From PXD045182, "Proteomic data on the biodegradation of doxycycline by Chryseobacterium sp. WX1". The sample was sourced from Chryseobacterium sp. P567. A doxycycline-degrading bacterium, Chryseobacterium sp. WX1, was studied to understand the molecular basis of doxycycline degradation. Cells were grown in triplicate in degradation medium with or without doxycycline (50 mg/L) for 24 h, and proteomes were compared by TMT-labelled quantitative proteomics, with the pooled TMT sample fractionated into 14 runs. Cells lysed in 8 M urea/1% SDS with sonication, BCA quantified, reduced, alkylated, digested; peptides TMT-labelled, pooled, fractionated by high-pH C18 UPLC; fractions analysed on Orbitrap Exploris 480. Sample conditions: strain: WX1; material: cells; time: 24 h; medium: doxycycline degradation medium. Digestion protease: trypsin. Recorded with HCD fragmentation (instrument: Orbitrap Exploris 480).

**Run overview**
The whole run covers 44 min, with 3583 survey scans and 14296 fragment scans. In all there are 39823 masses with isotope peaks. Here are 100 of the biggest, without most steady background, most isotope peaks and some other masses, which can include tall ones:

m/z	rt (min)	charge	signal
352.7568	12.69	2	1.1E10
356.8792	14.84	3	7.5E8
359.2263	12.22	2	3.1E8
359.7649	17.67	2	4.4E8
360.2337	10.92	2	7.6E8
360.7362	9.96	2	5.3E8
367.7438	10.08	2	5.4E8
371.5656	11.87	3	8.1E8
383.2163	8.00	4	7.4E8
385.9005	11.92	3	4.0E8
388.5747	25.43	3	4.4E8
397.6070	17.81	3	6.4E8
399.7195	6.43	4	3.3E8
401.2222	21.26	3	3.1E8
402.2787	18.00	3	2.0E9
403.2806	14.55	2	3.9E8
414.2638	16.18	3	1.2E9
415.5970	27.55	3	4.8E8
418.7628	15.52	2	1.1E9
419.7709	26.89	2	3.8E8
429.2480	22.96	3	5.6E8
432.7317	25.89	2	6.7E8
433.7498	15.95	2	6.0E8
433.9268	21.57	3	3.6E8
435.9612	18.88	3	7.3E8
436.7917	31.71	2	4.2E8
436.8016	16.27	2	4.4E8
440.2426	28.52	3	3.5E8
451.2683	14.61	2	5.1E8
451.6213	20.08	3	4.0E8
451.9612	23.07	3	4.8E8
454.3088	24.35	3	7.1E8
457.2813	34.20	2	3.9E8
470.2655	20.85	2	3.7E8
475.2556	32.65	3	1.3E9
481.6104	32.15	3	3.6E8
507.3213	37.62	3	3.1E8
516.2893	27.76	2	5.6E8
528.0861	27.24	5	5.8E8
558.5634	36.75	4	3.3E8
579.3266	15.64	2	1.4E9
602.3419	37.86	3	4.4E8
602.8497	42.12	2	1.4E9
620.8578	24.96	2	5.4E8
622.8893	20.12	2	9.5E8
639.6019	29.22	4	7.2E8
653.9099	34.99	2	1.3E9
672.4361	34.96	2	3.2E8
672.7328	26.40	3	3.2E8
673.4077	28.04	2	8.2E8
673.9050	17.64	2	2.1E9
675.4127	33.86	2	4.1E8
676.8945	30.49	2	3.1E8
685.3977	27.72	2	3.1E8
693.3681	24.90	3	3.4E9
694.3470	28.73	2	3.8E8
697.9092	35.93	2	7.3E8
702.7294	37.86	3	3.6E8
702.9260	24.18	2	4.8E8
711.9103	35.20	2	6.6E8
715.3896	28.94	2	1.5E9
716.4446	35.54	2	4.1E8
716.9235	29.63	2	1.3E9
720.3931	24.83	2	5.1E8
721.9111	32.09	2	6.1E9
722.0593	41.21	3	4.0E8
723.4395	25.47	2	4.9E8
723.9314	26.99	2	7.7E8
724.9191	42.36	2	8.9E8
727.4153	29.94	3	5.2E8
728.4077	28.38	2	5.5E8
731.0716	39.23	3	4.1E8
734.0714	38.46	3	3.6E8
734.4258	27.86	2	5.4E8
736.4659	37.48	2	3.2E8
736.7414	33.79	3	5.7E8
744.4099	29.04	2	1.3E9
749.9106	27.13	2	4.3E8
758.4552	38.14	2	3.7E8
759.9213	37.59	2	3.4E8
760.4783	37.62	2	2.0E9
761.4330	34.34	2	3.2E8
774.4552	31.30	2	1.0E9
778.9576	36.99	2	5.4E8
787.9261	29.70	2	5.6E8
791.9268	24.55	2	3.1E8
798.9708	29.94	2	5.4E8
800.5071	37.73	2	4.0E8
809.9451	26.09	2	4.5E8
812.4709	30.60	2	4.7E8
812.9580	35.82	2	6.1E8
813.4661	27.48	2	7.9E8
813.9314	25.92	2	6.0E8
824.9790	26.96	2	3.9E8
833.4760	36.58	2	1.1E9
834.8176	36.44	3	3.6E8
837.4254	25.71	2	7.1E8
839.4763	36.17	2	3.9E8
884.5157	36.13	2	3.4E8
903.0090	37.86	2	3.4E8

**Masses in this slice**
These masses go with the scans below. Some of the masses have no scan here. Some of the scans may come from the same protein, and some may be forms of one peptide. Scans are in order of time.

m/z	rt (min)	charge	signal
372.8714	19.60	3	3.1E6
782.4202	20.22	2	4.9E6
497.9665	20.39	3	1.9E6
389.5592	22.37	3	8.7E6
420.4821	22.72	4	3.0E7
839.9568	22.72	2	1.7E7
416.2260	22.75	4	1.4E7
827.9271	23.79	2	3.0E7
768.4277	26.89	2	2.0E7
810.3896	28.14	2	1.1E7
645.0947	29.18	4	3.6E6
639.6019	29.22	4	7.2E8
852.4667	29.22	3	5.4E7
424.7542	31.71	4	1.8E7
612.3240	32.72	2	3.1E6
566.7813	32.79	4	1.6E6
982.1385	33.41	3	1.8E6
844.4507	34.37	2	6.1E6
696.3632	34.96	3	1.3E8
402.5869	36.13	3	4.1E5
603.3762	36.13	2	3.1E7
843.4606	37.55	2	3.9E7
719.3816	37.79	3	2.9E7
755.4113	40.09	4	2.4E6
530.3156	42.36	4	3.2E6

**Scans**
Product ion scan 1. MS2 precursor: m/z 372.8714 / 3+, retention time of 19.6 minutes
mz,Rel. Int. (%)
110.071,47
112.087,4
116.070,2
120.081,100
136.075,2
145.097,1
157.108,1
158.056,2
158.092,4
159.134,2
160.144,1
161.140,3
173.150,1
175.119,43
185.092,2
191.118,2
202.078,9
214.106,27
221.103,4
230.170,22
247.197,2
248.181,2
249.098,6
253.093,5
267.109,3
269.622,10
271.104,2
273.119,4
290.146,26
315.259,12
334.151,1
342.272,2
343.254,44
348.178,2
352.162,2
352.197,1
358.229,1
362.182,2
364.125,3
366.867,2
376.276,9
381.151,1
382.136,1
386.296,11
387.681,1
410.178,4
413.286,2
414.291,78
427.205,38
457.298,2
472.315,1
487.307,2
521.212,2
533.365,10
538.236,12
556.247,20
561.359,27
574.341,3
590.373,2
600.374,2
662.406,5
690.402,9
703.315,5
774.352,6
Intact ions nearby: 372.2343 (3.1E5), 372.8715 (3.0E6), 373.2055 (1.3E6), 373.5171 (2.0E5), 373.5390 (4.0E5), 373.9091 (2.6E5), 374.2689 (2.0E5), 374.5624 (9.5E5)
Fragment assignments:
175.119	y1
290.146	y2
427.205	y3
214.106	y3++
556.247	y4
703.315	y5
352.162	y5++
774.352	y6
387.681	y6++
343.254	b1
414.291	b2
561.359	b3
690.402	b4
157.108	y1-H2O
158.092	y1-NH3
273.119	y2-NH3
410.178	y3-NH3
538.236	y4-H2O
269.622	y4-H2O++
315.259	a1
386.296	a2
533.365	a3
662.406	a4
366.867	parent-H2O+++
249.098	internal-EH-H2O
253.093	internal-HD
267.109	internal-EH
364.125	internal-EHD-H2O
382.136	internal-EHD
110.071	immonium H
112.087	immonium R-NH3
120.081	immonium F
230.170	intact tag
Assignment: (tmt)-LAFEHDR
Certainty: high
Close rivals: n/a
Protein: RagB/SusD family nutrient uptake outer membrane protein (EU348_03055, A0A411DIM2, Chryseobacterium indologenes)

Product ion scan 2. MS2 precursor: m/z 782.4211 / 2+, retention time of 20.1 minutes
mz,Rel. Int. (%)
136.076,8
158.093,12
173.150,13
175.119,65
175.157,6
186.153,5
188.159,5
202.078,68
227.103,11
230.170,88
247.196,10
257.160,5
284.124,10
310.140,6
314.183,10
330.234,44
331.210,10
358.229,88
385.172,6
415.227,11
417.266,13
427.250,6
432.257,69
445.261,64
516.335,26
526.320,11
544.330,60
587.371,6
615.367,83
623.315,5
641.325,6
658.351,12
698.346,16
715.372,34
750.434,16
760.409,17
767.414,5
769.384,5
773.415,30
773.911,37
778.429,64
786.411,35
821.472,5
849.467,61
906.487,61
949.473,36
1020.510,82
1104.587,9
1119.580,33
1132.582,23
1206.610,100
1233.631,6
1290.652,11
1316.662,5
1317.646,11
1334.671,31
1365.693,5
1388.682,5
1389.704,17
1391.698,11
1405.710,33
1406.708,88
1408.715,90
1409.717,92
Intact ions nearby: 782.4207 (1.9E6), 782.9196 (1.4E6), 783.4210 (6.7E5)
Fragment assignments:
175.119	y1
331.210	y3
432.257	y4
658.351	y6
715.372	y7
786.411	y8
949.473	y9
1020.510	y10
1119.580	y11
1206.610	y12
358.229	b1
445.261	b2
544.330	b3
615.367	b4
778.429	b5
849.467	b6
906.487	b7
1132.582	b9
1233.631	b10
1290.652	b11
158.093	y1-NH3
257.160	y2-NH3
314.183	y3-NH3
415.227	y4-NH3
641.325	y6-NH3
698.346	y7-NH3
769.384	y8-NH3
427.250	b2-H2O
526.320	b3-H2O
330.234	a1
417.266	a2
516.335	a3
587.371	a4
750.434	a5
821.472	a6
1104.587	a9
773.415	parent-H2O++
773.911	parent-NH3++
227.103	internal-PE
284.124	internal-GPE
385.172	internal-GPET
136.076	immonium Y
230.170	intact tag
Assignment: (tmt)-QSVAYAGPETGVR
Certainty: high
Close rivals: n/a
Protein: 4-hydroxyphenylpyruvate dioxygenase (hppD, A0A411DQ73, Chryseobacterium indologenes)

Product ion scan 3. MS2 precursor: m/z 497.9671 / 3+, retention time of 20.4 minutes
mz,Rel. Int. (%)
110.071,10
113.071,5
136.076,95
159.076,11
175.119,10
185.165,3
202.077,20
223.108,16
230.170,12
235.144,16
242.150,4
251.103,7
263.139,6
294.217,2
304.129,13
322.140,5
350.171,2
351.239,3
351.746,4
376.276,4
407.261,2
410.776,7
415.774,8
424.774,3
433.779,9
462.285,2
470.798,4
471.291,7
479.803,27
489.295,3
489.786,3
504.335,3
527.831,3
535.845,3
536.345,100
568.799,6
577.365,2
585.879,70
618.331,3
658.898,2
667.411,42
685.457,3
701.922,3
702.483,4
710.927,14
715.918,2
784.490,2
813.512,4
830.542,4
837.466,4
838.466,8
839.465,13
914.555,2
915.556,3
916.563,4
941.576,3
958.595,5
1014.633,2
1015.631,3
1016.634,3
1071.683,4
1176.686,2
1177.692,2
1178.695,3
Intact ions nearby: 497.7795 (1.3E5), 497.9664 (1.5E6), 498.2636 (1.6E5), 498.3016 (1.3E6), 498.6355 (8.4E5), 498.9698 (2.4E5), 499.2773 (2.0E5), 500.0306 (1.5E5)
Fragment assignments:
175.119	y1
702.483	y4
351.746	y4++
830.542	y5
415.774	y5++
958.595	y6
479.803	y6++
1071.683	y7
536.345	y7++
585.879	y8++
667.411	y9++
710.927	y10++
159.076	b2
322.140	b3
685.457	y4-NH3
813.512	y5-NH3
407.261	y5-NH3++
941.576	y6-NH3
471.291	y6-NH3++
527.831	y7-NH3++
577.365	y8-NH3++
658.898	y9-NH3++
701.922	y10-H2O++
304.129	b3-H2O
223.108	internal-SY-CO
235.144	internal-YV-CO
242.150	internal-LQ
251.103	internal-SY
263.139	internal-YV
350.171	internal-SYV
136.076	immonium Y
230.170	intact tag
Assignment: ASYVLQQGK(tmt)IR
Certainty: high
Close rivals: n/a
Protein: 4-hydroxyphenylpyruvate dioxygenase (hppD, A0A411DQ73, Chryseobacterium indologenes)

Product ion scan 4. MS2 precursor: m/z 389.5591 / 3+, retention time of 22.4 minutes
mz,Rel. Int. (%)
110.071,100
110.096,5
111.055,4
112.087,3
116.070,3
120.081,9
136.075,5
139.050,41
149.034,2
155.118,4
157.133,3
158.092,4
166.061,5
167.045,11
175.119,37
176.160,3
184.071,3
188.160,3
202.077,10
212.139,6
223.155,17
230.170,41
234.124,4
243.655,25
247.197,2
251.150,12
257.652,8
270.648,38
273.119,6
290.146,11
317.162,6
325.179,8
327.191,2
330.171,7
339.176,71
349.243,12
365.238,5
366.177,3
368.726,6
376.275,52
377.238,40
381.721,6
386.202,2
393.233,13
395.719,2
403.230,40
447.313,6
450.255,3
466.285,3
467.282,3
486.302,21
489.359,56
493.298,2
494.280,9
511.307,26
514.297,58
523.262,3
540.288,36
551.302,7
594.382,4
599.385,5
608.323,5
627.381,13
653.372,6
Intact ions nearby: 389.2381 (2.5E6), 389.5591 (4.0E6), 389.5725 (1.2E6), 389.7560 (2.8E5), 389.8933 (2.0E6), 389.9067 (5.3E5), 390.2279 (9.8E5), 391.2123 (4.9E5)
Fragment assignments:
175.119	y1
290.146	y2
403.230	y3
540.288	y4
270.648	y4++
653.372	y5
327.191	y5++
395.719	y6++
377.238	b1
514.297	b2
257.652	b2++
627.381	b3
158.092	y1-NH3
273.119	y2-NH3
386.202	y3-NH3
523.262	y4-NH3
349.243	a1
486.302	a2
599.385	a3
223.155	internal-HL-CO
251.150	internal-HL
366.177	internal-HID
110.071	immonium H
112.087	immonium R-NH3
120.081	immonium F
230.170	intact tag
Assignment: (tmt)-FHLHIDR
Certainty: high
Close rivals: n/a
Protein: Class I SAM-dependent RNA methyltransferase (EG352_21880, A0AAD0YZI5, Chryseobacterium indologenes)

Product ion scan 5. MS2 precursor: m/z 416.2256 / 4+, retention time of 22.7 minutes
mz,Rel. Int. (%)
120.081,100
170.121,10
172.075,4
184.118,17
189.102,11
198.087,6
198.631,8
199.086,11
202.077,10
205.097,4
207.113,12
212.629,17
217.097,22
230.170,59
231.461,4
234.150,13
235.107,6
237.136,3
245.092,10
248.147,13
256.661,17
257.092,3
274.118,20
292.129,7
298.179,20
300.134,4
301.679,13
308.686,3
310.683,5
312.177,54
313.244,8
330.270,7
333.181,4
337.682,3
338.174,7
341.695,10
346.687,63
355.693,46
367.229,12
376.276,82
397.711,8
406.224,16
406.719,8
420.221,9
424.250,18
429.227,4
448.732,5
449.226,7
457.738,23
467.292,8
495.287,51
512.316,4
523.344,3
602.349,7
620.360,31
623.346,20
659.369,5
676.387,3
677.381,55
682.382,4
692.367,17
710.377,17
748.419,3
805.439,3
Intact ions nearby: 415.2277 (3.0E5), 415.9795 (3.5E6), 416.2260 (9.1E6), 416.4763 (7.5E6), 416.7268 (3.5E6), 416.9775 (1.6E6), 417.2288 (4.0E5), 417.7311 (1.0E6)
Fragment assignments:
376.276	y1
523.344	y2
620.360	y3
310.683	y3++
677.381	y4
748.419	y5
805.439	y6
367.229	b1
184.118	b1++
424.250	b2
212.629	b2++
495.287	b3
248.147	b3++
623.346	b4
312.177	b4++
710.377	b5
355.693	b5++
429.227	b6++
457.738	b7++
602.349	y3-H2O
659.369	y4-H2O
692.367	b5-H2O
346.687	b5-H2O++
420.221	b6-H2O++
448.732	b7-H2O++
449.226	b7-NH3++
467.292	a3
682.382	a5
205.097	internal-FG
207.113	internal-SF-CO
217.097	internal-N(-nh3)F-CO
235.107	internal-SF
245.092	internal-N(-nh3)F
274.118	internal-SFG-H2O
292.129	internal-SFG
120.081	immonium F
230.170	intact tag
Assignment: (tmt)-HGAQSFGAGN(-nh3)FK(tmt)
Certainty: medium
Close rivals: n/a
Protein: 4-hydroxyphenylpyruvate dioxygenase (hppD, A0A411DQ73, Chryseobacterium indologenes), if the peptide is right

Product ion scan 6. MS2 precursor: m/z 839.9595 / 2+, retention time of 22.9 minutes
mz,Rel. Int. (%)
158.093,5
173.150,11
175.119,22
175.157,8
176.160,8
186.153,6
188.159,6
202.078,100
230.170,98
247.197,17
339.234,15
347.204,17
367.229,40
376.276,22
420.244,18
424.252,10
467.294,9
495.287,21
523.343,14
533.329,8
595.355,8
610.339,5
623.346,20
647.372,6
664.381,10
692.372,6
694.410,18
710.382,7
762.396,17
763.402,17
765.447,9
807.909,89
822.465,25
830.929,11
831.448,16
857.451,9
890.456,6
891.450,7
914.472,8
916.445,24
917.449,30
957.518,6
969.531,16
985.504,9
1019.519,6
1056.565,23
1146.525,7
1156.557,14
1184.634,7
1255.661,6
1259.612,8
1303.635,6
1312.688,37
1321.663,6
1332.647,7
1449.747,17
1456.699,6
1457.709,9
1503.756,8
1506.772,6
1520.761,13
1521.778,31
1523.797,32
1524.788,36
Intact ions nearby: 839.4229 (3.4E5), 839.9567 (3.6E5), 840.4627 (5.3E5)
Fragment assignments:
376.276	y1
523.343	y2
694.410	y4
765.447	y5
822.465	y6
969.531	y7
1056.565	y8
1184.634	y9
1255.661	y10
1312.688	y11
367.229	b1
424.252	b2
495.287	b3
623.346	b4
710.382	b5
857.451	b6
914.472	b7
985.504	b8
1156.557	b10
1303.635	b11
692.372	b5-H2O
339.234	a1
467.294	a3
595.355	a4
831.448	parent-NH3++
230.170	intact tag
Assignment: (tmt)-HGAQSFGAGNFK(tmt)
Certainty: high
Close rivals: n/a
Protein: 4-hydroxyphenylpyruvate dioxygenase (hppD, A0A411DQ73, Chryseobacterium indologenes)

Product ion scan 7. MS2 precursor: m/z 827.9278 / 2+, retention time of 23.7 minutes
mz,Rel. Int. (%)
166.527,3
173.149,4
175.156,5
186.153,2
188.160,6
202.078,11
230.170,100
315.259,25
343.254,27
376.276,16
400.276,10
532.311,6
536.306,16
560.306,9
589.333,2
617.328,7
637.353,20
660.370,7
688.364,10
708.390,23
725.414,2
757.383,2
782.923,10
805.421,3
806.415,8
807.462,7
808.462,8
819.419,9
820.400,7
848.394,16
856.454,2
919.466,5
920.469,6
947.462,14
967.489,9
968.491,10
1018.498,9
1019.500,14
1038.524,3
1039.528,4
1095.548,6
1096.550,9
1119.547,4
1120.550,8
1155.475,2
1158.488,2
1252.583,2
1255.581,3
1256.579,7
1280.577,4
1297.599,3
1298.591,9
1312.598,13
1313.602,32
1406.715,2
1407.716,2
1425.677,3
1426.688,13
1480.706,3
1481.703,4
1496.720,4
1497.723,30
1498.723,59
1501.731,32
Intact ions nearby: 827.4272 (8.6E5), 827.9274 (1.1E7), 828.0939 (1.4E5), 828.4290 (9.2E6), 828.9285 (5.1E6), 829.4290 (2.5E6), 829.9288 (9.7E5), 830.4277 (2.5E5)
Fragment assignments:
376.276	y1
536.306	y2
637.353	y3
708.390	y4
807.462	y5
967.489	y6
1038.524	y7
1095.548	y8
1255.581	y9
1312.598	y10
343.254	b1
400.276	b2
560.306	b3
617.328	b4
688.364	b5
848.394	b6
947.462	b7
1018.498	b8
1119.547	b9
315.259	a1
532.311	a3
589.333	a4
660.370	a5
820.400	a6
919.466	a7
819.419	parent-NH3++
230.170	intact tag
968.491	y6 iso1
Assignment: (tmt)-IGC(cam)GAC(cam)VATC(cam)K(tmt)
Certainty: high
Close rivals: n/a
Protein: Succinate dehydrogenase/fumarate reductase iron-sulfur subunit (EU348_02090, A0A411DIA9, Chryseobacterium indologenes)

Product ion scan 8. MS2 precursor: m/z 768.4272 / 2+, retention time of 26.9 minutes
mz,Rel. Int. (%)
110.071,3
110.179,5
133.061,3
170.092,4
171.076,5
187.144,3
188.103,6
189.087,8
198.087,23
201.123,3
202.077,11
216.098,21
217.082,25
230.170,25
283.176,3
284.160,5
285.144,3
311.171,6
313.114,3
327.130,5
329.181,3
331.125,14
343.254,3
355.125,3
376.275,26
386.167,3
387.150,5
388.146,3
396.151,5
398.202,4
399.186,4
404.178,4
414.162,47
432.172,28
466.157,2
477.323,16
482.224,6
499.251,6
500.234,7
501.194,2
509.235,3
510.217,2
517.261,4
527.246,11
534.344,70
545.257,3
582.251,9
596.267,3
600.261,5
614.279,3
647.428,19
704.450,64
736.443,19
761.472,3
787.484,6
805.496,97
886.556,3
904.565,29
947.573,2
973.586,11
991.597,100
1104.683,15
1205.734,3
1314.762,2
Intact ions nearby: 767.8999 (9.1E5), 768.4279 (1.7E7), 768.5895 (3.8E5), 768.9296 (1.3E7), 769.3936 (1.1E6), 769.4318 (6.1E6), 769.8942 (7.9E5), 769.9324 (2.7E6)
Fragment assignments:
376.275	y1
477.323	y2
534.344	y3
647.428	y4
704.450	y5
805.496	y6
904.565	y7
991.597	y8
1104.683	y9
1205.734	y10
217.082	b2
331.125	b3
432.172	b4
545.257	b5
787.484	y6-H2O
886.556	y7-H2O
973.586	y8-H2O
313.114	b3-H2O
414.162	b4-H2O
527.246	b5-H2O
614.279	b6-H2O
189.087	a2
404.178	a4
517.261	a5
188.103	internal-NT-CO
198.087	internal-NT-H2O
201.123	internal-IS
216.098	internal-NT
311.171	internal-NTI-H2O
329.181	internal-NTI
230.170	intact tag
Assignment: SENTISVTGLGTK(tmt)
Certainty: high
Close rivals: n/a
Protein: SIMPL domain-containing protein (EU348_19810, A0A411DSE7, Chryseobacterium indologenes)

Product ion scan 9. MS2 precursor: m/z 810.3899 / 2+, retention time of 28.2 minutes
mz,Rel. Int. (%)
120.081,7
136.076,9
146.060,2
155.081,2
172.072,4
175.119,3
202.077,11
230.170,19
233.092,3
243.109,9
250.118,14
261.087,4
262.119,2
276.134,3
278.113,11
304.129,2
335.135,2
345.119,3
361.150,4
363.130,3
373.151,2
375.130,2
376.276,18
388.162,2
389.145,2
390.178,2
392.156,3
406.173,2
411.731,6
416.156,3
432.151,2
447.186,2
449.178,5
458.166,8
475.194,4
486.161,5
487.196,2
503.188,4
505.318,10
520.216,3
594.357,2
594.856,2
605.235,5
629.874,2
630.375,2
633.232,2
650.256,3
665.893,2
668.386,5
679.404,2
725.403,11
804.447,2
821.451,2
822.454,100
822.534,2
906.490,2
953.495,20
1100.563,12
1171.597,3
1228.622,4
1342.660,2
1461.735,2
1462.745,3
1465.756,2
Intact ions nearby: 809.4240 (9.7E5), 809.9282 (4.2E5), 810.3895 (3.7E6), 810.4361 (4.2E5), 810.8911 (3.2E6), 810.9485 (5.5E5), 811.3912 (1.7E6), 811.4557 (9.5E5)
Fragment assignments:
376.276	y1
505.318	y2
668.386	y3
725.403	y4
822.454	y5
953.495	y6
1100.563	y7
1171.597	y8
1228.622	y9
1342.660	y10
278.113	b2
392.156	b3
449.178	b4
520.216	b5
804.447	y5-H2O
261.087	b2-NH3
375.130	b3-NH3
432.151	b4-NH3
503.188	b5-NH3
650.256	b6-NH3
250.118	a2
155.081	internal-PG
172.072	internal-NG
243.109	internal-NGA
276.134	internal-GAF
335.135	internal-YNG
390.178	internal-NGAF
406.173	internal-YNGA
447.186	internal-PGYE
120.081	immonium F
136.076	immonium Y
230.170	intact tag
Assignment: NYNGAFMPGYEK(tmt)
Certainty: high
Close rivals: n/a
Protein: 4-hydroxyphenylpyruvate dioxygenase (hppD, A0A411DQ73, Chryseobacterium indologenes)

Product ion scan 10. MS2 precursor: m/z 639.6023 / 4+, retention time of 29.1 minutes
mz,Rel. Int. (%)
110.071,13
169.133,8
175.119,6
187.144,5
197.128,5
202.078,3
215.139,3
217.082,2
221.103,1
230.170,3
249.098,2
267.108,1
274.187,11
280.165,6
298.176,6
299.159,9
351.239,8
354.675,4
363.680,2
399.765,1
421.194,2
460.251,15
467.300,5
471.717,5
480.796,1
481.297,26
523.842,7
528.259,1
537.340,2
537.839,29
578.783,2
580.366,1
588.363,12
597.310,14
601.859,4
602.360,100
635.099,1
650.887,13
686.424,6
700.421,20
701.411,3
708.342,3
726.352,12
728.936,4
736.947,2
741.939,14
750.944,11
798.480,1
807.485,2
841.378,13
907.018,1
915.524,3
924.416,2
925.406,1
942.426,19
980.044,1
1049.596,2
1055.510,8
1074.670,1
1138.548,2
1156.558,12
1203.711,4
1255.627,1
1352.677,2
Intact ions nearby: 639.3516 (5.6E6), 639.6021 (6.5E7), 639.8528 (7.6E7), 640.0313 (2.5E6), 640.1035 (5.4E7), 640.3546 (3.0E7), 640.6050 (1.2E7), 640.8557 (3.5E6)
Fragment assignments:
175.119	y1
274.187	y2
460.251	y4
597.310	y5
299.159	y5++
726.352	y6
363.680	y6++
841.378	y7
421.194	y7++
942.426	y8
471.717	y8++
1055.510	y9
528.259	y9++
1156.558	y10
578.783	y10++
1255.627	y11
1352.677	y12
351.239	b3++
399.765	b4++
481.297	b5++
1074.670	b6
537.839	b6++
1203.711	b7
602.360	b7++
650.887	b8++
700.421	b9++
750.944	b10++
807.485	b11++
915.524	b13++
980.044	b14++
708.342	y6-H2O
354.675	y6-H2O++
924.416	y8-H2O
925.406	y8-NH3
1138.548	y10-H2O
741.939	b10-H2O++
798.480	b11-H2O++
907.018	b13-NH3++
635.099	parent-H2O++++
169.133	internal-PV-CO
187.144	internal-TL-CO
197.128	internal-PV
215.139	internal-TL
217.082	internal-TD
249.098	internal-EH-H2O
267.108	internal-EH
280.165	internal-PVT-H2O
298.176	internal-PVT
110.071	immonium H
230.170	intact tag
Assignment: (tmt)-GGK(tmt)PYLEPVTLTDEHGEVR
Certainty: high
Close rivals: n/a
Protein: a variant or close relative of 4-hydroxyphenylpyruvate dioxygenase (hppD, A0A411DQ73, Chryseobacterium indologenes)

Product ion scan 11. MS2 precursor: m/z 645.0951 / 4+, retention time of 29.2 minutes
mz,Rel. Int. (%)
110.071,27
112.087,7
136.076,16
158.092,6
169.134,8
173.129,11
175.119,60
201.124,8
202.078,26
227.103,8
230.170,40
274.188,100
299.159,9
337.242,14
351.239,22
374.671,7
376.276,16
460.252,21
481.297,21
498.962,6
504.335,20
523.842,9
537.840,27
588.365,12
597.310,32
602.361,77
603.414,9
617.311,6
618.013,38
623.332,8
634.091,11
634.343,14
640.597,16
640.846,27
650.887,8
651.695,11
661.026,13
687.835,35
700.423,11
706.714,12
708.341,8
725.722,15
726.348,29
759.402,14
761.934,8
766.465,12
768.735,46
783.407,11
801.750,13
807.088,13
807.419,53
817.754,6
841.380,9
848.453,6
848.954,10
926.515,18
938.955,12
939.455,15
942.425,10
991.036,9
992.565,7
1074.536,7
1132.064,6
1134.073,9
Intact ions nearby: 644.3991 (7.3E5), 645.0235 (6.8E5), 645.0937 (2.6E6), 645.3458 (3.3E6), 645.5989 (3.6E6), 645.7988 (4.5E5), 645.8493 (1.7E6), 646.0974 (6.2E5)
Fragment assignments: none made
Assignment: no confident match

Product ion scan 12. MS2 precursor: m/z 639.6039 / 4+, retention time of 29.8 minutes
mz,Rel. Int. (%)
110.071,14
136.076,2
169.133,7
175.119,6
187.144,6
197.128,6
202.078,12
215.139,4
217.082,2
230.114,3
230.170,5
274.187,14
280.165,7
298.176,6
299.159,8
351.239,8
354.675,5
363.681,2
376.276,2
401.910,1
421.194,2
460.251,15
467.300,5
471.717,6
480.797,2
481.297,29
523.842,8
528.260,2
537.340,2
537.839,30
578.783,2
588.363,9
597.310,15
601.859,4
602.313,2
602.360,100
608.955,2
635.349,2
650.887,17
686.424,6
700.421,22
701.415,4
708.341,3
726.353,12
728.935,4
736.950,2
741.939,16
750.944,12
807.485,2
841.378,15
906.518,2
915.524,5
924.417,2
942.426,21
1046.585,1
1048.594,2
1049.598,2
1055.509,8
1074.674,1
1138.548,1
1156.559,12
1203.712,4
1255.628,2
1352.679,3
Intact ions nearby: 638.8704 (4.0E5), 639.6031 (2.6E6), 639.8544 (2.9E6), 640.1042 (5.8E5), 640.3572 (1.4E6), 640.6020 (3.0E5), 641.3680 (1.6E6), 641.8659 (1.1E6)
Same precursor as scan 10. The peaks in common include that scan's y8, y8++, y9, y9++, y10, y10++, y11 and y12.
Fragment assignments:
175.119	y1
274.187	y2
460.251	y4
597.310	y5
299.159	y5++
726.353	y6
363.681	y6++
841.378	y7
421.194	y7++
942.426	y8
471.717	y8++
1055.509	y9
528.260	y9++
1156.559	y10
578.783	y10++
1255.628	y11
1352.679	y12
351.239	b3++
481.297	b5++
1074.674	b6
537.839	b6++
1203.712	b7
602.360	b7++
650.887	b8++
700.421	b9++
750.944	b10++
807.485	b11++
915.524	b13++
708.341	y6-H2O
354.675	y6-H2O++
924.417	y8-H2O
1138.548	y10-H2O
741.939	b10-H2O++
906.518	b13-H2O++
635.349	parent-NH3++++
169.133	internal-PV-CO
187.144	internal-TL-CO
197.128	internal-PV
215.139	internal-TL
217.082	internal-TD
280.165	internal-PVT-H2O
298.176	internal-PVT
110.071	immonium H
136.076	immonium Y
230.170	intact tag
Assignment: (tmt)-GGK(tmt)PYLEPVTLTDEHGEVR
Certainty: high
Close rivals: n/a
Protein: a variant or close relative of 4-hydroxyphenylpyruvate dioxygenase (hppD, A0A411DQ73, Chryseobacterium indologenes)

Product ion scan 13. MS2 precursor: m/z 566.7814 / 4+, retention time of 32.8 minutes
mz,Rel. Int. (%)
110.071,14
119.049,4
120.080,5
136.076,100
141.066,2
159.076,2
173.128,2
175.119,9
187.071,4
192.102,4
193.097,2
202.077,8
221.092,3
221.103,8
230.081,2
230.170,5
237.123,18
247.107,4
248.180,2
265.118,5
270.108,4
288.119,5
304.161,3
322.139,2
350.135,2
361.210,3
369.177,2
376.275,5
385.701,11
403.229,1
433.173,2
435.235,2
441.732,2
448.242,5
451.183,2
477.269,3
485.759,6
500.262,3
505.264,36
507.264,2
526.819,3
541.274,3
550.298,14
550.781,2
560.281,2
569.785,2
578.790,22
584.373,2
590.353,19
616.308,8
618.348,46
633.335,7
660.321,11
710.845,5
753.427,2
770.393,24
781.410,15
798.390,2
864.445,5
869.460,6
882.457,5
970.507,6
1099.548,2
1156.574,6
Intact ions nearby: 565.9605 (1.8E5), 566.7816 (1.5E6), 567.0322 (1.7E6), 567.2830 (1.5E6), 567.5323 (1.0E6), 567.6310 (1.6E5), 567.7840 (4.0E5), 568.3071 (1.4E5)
Fragment assignments:
175.119	y1
304.161	y2
361.210	b1
448.242	b2
505.264	b3
618.348	b4
781.410	b5
882.457	b6
864.445	b6-H2O
477.269	a3
590.353	a4
159.076	internal-GE-CO
187.071	internal-GE
193.097	internal-YG-CO
221.092	internal-YG
237.123	internal-YT-CO
247.107	internal-YT-H2O
265.118	internal-YT
270.108	internal-GET-H2O
288.119	internal-GET
322.139	internal-TYG
350.135	internal-YGE
451.183	internal-TYGE
110.071	immonium H
120.080	immonium F
136.076	immonium Y
230.170	intact tag
Assignment: (tmt)-MSGIYTYGETVHMFIER with an M+1 precursor
Certainty: high
Close rivals: n/a
Protein: a variant or close relative of 4-hydroxyphenylpyruvate dioxygenase (hppD, A0A411DQ73, Chryseobacterium indologenes)

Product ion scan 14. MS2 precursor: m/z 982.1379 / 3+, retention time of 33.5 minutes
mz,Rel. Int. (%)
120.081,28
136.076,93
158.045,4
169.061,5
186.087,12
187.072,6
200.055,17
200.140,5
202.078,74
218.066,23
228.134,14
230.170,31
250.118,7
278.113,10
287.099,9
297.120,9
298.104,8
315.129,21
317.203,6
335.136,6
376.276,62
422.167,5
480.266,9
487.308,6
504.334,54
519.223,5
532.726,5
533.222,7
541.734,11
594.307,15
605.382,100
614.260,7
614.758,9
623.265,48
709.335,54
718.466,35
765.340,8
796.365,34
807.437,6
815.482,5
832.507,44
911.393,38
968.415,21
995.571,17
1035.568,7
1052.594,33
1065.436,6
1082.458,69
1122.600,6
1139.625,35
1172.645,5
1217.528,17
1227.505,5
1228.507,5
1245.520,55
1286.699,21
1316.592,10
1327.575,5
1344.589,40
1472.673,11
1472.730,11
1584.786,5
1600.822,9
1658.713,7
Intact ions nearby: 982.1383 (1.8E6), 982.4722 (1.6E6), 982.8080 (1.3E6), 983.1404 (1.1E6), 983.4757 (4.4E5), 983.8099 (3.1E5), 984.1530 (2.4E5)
Fragment assignments:
376.276	y1
504.334	y2
605.382	y3
718.466	y4
832.507	y5
995.571	y6
1052.594	y7
1139.625	y8
1286.699	y9
1600.822	y12
317.203	b1
480.266	b2
594.307	b3
709.335	b4
796.365	b5
911.393	b6
968.415	b7
1082.458	b8
1245.520	b9
1344.589	b10
1658.713	b13
487.308	y2-NH3
815.482	y5-NH3
1035.568	y7-NH3
1122.600	y8-NH3
1065.436	b8-NH3
1227.505	b9-H2O
1327.575	b10-NH3
1217.528	a9
1316.592	a10
169.061	internal-GE-H2O
186.087	internal-QG
187.072	internal-GE
200.140	internal-VQ-CO
228.134	internal-VQ
250.118	internal-YN-CO
278.113	internal-YN
287.099	internal-N(deam)GN
297.120	internal-QGE-H2O
315.129	internal-QGE
335.136	internal-GNY
422.167	internal-SGYN
120.081	immonium F
136.076	immonium Y
230.170	intact tag
1228.507	b9-H2O iso1
Assignment: (tmt)-SYNDSN(deam)GNYVQGEFSGYNLTQK(tmt)
Certainty: high
Close rivals: n/a
Protein: SIMPL domain-containing protein (EU348_19810, A0A411DSE7, Chryseobacterium indologenes)

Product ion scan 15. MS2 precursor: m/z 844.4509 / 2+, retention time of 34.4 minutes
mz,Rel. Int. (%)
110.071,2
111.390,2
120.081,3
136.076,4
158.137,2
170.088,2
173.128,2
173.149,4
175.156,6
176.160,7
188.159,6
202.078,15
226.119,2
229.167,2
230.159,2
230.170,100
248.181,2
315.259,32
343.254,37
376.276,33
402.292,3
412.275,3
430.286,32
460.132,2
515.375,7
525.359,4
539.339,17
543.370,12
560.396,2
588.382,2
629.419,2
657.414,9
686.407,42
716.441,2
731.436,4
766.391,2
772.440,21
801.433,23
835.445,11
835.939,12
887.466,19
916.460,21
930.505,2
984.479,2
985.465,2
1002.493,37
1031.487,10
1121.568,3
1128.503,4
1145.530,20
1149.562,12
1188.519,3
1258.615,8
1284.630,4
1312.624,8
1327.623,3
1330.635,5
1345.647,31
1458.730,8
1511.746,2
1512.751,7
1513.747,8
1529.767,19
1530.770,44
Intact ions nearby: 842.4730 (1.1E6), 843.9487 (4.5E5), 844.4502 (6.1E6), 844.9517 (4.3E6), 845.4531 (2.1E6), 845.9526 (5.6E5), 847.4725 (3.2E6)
Fragment assignments:
376.276	y1
539.339	y2
686.407	y3
801.433	y4
916.460	y5
1031.487	y6
1145.530	y7
1258.615	y8
1345.647	y9
343.254	b1
430.286	b2
543.370	b3
657.414	b4
772.440	b5
887.466	b6
1002.493	b7
1149.562	b8
1312.624	b9
1128.503	y7-NH3
412.275	b2-H2O
525.359	b3-H2O
984.479	b7-H2O
985.465	b7-NH3
315.259	a1
402.292	a2
515.375	a3
629.419	a4
1121.568	a8
1284.630	a9
835.445	parent-H2O++
835.939	parent-NH3++
460.132	internal-NDDD
120.081	immonium F
136.076	immonium Y
230.170	intact tag
Assignment: (tmt)-ISINDDDFYK(tmt)
Certainty: high
Close rivals: n/a
Protein: Class I SAM-dependent RNA methyltransferase (EG352_21880, A0AAD0YZI5, Chryseobacterium indologenes)

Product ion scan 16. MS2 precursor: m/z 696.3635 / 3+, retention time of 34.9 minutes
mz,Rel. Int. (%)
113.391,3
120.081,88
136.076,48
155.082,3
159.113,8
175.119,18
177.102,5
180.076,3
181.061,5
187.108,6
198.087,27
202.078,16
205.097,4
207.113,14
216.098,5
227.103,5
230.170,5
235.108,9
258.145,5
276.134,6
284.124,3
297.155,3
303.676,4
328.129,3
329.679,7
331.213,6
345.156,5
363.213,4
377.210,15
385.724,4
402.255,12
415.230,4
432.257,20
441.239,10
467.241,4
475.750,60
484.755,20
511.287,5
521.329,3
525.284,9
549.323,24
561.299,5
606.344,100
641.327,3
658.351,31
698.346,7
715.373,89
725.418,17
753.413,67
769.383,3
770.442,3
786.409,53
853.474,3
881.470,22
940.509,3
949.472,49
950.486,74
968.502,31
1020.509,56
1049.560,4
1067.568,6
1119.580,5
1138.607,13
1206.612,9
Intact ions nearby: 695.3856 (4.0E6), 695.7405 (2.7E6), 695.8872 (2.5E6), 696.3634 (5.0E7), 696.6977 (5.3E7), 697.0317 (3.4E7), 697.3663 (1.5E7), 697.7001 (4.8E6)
Against scan 2, the neutral mass is about 523.24 Da heavier. Recurring here: scan 2's y4, y6, y7, y8, y9, y10, y11 and y12. Moved by the same mass: that scan's b1 to 881.470 (b6 here), b2 to 968.502 (b7 here), b3 to 1067.568 (b8 here), b4 to 1138.607 (b9 here).
Fragment assignments:
175.119	y1
432.257	y4
561.299	y5
658.351	y6
329.679	y6++
715.373	y7
786.409	y8
949.472	y9
1020.509	y10
1119.580	y11
1206.612	y12
331.213	b1
402.255	b2
549.323	b3
606.344	b4
753.413	b5
881.470	b6
968.502	b7
1067.568	b8
1138.607	b9
415.230	y4-NH3
641.327	y6-NH3
698.346	y7-NH3
769.383	y8-NH3
950.486	b7-H2O
1049.560	b8-H2O
521.329	a3
725.418	a5
853.474	a6
940.509	a7
155.082	internal-GP
159.113	internal-SV-CO
177.102	internal-FG-CO
187.108	internal-SV
198.087	internal-QS-H2O
205.097	internal-FG
207.113	internal-AY-CO
216.098	internal-QS
227.103	internal-PE
235.108	internal-AY
258.145	internal-SVA
276.134	internal-FQ
284.124	internal-GPE
120.081	immonium F
136.076	immonium Y
230.170	intact tag
Assignment: (tmt)-TAFGFQSVAYAGPETGVR
Certainty: high
Close rivals: n/a
Protein: 4-hydroxyphenylpyruvate dioxygenase (hppD, A0A411DQ73, Chryseobacterium indologenes)

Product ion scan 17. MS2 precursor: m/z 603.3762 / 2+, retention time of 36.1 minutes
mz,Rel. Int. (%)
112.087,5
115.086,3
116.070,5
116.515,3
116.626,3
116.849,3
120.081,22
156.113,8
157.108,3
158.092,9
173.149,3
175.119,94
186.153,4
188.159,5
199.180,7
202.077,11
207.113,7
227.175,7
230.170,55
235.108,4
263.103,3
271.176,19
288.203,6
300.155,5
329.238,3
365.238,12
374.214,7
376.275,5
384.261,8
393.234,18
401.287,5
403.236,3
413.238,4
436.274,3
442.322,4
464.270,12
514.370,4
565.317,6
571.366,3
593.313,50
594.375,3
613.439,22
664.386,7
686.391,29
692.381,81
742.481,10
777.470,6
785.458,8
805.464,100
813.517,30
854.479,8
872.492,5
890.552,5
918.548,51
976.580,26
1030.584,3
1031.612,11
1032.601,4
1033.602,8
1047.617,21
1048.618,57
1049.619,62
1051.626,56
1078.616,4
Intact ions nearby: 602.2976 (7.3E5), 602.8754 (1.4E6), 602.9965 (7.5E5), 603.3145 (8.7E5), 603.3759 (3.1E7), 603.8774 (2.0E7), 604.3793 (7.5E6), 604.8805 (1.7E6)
Fragment assignments:
175.119	y1
288.203	y2
401.287	y3
514.370	y4
613.439	y5
742.481	y6
813.517	y7
393.234	b1
464.270	b2
593.313	b3
692.381	b4
805.464	b5
918.548	b6
157.108	y1-H2O
158.092	y1-NH3
271.176	y2-NH3
384.261	y3-NH3
365.238	a1
436.274	a2
565.317	a3
664.386	a4
777.470	a5
890.552	a6
594.375	parent-H2O++
199.180	internal-LL-CO
227.175	internal-LL
300.155	internal-AEV
413.238	internal-AEVL
112.087	immonium R-NH3
230.170	intact tag
Assignment: (tmt)-YAEVLLIR
Certainty: high
Close rivals: n/a
Protein: RagB/SusD family nutrient uptake outer membrane protein (EU348_03055, A0A411DIM2, Chryseobacterium indologenes)

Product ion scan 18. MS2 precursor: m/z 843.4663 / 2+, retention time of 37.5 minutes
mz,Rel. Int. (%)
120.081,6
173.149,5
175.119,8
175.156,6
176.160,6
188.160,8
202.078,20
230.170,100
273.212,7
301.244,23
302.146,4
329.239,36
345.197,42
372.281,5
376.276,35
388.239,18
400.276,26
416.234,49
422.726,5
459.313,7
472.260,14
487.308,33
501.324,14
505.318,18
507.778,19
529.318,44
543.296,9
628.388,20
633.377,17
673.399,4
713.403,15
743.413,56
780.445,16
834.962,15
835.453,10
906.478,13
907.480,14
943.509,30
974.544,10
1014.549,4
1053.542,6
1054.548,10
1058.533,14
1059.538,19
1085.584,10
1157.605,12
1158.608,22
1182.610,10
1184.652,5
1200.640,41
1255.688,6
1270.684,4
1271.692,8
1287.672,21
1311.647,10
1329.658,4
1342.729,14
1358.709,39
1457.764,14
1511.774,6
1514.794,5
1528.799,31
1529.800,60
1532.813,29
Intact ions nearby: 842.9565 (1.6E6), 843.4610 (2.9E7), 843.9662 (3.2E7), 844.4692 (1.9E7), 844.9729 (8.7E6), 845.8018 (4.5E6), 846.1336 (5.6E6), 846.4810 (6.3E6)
Fragment assignments:
376.276	y1
505.318	y2
633.377	y3
780.445	y4
943.509	y5
472.260	y5++
1058.533	y6
1157.605	y7
1270.684	y8
345.197	b1
416.234	b2
529.318	b3
628.388	b4
743.413	b5
906.478	b6
1053.542	b7
487.308	y2-H2O
388.239	a2
501.324	a3
120.081	immonium F
230.170	intact tag
907.480	b6 iso1
Assignment: (tmt)-DAIVDYFQEK(tmt)
Certainty: fairly high
Close rivals: n/a
Protein: Class I SAM-dependent RNA methyltransferase (EG352_21880, A0AAD0YZI5, Chryseobacterium indologenes)

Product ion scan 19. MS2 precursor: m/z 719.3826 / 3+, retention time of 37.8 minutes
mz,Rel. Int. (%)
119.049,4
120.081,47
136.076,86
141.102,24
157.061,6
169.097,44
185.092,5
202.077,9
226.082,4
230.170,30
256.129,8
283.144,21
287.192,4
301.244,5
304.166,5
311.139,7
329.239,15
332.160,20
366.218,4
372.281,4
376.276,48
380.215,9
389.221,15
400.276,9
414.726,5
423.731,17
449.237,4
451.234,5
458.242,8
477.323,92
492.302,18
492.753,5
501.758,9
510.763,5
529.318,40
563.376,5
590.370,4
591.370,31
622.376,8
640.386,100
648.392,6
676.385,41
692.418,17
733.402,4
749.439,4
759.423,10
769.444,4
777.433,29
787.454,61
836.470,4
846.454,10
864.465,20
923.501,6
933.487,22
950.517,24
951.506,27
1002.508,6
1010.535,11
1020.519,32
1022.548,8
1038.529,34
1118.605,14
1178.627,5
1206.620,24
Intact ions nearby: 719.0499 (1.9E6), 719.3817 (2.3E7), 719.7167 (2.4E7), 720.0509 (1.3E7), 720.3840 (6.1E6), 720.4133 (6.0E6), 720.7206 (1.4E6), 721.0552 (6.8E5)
Fragment assignments:
376.276	y1
477.323	y2
640.386	y3
787.454	y4
950.517	y5
1118.605	y7
287.192	b1
400.276	b2
529.318	b3
676.385	b4
777.433	b5
864.465	b6
951.506	b7
1038.529	b8
1206.620	b10
622.376	y3-H2O
769.444	y4-H2O
759.423	b5-H2O
846.454	b6-H2O
933.487	b7-H2O
1020.519	b8-H2O
372.281	a2
648.392	a4
749.439	a5
836.470	a6
923.501	a7
1010.535	a8
1178.627	a10
141.102	internal-PA-CO
169.097	internal-PA
185.092	internal-SP
256.129	internal-SPA
283.144	internal-YF-CO
311.139	internal-YF
332.160	internal-PAY
120.081	immonium F
136.076	immonium Y
230.170	intact tag
Assignment: (tmt)-GIEFTSSSPAYFYTK(tmt)
Certainty: high
Close rivals: n/a
Protein: SIMPL domain-containing protein (EU348_19810, A0A411DSE7, Chryseobacterium indologenes)

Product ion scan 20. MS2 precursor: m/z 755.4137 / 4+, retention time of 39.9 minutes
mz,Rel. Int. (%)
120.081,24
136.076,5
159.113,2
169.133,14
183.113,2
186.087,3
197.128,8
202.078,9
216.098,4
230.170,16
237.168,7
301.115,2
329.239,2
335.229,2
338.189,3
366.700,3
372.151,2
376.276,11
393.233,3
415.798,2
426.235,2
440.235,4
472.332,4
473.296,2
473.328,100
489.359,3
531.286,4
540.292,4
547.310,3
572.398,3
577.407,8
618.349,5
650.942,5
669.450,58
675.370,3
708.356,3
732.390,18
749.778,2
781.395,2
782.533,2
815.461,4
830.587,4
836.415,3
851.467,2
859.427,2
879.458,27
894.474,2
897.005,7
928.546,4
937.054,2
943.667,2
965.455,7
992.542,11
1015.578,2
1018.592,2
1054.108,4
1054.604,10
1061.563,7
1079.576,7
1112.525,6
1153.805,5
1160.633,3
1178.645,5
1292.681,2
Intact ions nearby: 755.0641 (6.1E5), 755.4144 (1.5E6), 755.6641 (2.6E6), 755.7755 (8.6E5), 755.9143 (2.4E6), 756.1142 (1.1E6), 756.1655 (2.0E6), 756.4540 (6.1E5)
Fragment assignments:
376.276	y1
473.328	y2
237.168	y2++
572.398	y3
669.450	y4
335.229	y4++
782.533	y5
329.239	b1
547.310	b3
618.349	b4
675.370	b5
732.390	b6
879.458	b7
992.542	b8
1079.576	b9
1178.645	b10
1292.681	b11
815.461	b7-CH4SO
928.546	b8-CH4SO
1015.578	b9-CH4SO
1061.563	b9-H2O
1160.633	b10-H2O
851.467	a7
169.133	internal-PV-CO
186.087	internal-AN
197.128	internal-PV
216.098	internal-NT
301.115	internal-DAN
372.151	internal-DANA
120.081	immonium F
230.170	intact tag
Assignment: (tmt)-VM(ox)AAGGFISVNTSGNTLDANAIPVPK(tmt)
Certainty: high
Close rivals: n/a
Protein: Succinate dehydrogenase/fumarate reductase iron-sulfur subunit (EU348_02090, A0A411DIA9, Chryseobacterium indologenes)

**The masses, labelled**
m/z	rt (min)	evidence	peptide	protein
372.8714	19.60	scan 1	(tmt)-LAFEHDR	RagB/SusD family nutrient uptake outer membrane protein (A0A411DIM2)
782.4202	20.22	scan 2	(tmt)-QSVAYAGPETGVR	hppD
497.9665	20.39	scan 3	ASYVLQQGK(tmt)IR	hppD
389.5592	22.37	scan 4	(tmt)-FHLHIDR	Class I SAM-dependent RNA methyltransferase (A0AAD0YZI5)
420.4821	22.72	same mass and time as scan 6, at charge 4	(tmt)-HGAQSFGAGNFK(tmt)	hppD
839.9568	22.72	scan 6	(tmt)-HGAQSFGAGNFK(tmt)	hppD
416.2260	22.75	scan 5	(tmt)-HGAQSFGAGN(-nh3)FK(tmt) (uncertain)	hppD, if the peptide is right
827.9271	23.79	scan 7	(tmt)-IGC(cam)GAC(cam)VATC(cam)K(tmt)	Succinate dehydrogenase/fumarate reductase iron-sulfur subunit (A0A411DIA9)
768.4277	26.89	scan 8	SENTISVTGLGTK(tmt)	SIMPL domain-containing protein (A0A411DSE7)
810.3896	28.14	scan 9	NYNGAFMPGYEK(tmt)	hppD
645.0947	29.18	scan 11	unknown	-
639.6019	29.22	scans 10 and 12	(tmt)-GGK(tmt)PYLEPVTLTDEHGEVR	a variant or close relative of hppD
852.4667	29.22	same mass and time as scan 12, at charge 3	(tmt)-GGK(tmt)PYLEPVTLTDEHGEVR	a variant or close relative of hppD
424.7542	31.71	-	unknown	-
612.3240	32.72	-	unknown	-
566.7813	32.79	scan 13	(tmt)-MSGIYTYGETVHMFIER with an M+1 precursor	a variant or close relative of hppD
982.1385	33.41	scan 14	(tmt)-SYNDSN(deam)GNYVQGEFSGYNLTQK(tmt)	SIMPL domain-containing protein (A0A411DSE7)
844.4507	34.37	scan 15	(tmt)-ISINDDDFYK(tmt)	Class I SAM-dependent RNA methyltransferase (A0AAD0YZI5)
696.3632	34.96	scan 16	(tmt)-TAFGFQSVAYAGPETGVR	hppD
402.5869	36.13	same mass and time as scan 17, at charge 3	(tmt)-YAEVLLIR	RagB/SusD family nutrient uptake outer membrane protein (A0A411DIM2)
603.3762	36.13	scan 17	(tmt)-YAEVLLIR	RagB/SusD family nutrient uptake outer membrane protein (A0A411DIM2)
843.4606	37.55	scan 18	(tmt)-DAIVDYFQEK(tmt)	Class I SAM-dependent RNA methyltransferase (A0AAD0YZI5)
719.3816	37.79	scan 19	(tmt)-GIEFTSSSPAYFYTK(tmt)	SIMPL domain-containing protein (A0A411DSE7)
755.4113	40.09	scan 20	(tmt)-VM(ox)AAGGFISVNTSGNTLDANAIPVPK(tmt)	Succinate dehydrogenase/fumarate reductase iron-sulfur subunit (A0A411DIA9)
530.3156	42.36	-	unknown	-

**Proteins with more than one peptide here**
- Scans 1 and 17: 2 peptides of RagB/SusD family nutrient uptake outer membrane protein (EU348_03055, A0A411DIM2, Chryseobacterium indologenes). These scans cover residues 371-378 and 427-433 of its 483 residues.
- Scans 2, 3, 6, 9, 10, 12, 13 and 16: 7 peptides of 4-hydroxyphenylpyruvate dioxygenase (hppD, A0A411DQ73, Chryseobacterium indologenes) or of its close relatives. Scan 5 may belong here too.
- Scans 4, 15 and 18: 3 peptides of Class I SAM-dependent RNA methyltransferase (EG352_21880, A0AAD0YZI5, Chryseobacterium indologenes). These scans cover residues 118-127, 143-149 and 313-322 of its 389 residues.
- Scans 7 and 20: 2 peptides of Succinate dehydrogenase/fumarate reductase iron-sulfur subunit (EU348_02090, A0A411DIA9, Chryseobacterium indologenes). These scans cover residues 129-154 and 167-177 of its 255 residues.
- Scans 8, 14 and 19: 3 peptides of SIMPL domain-containing protein (EU348_19810, A0A411DSE7, Chryseobacterium indologenes). These scans cover residues 32-44, 105-126 and 151-165 of its 244 residues.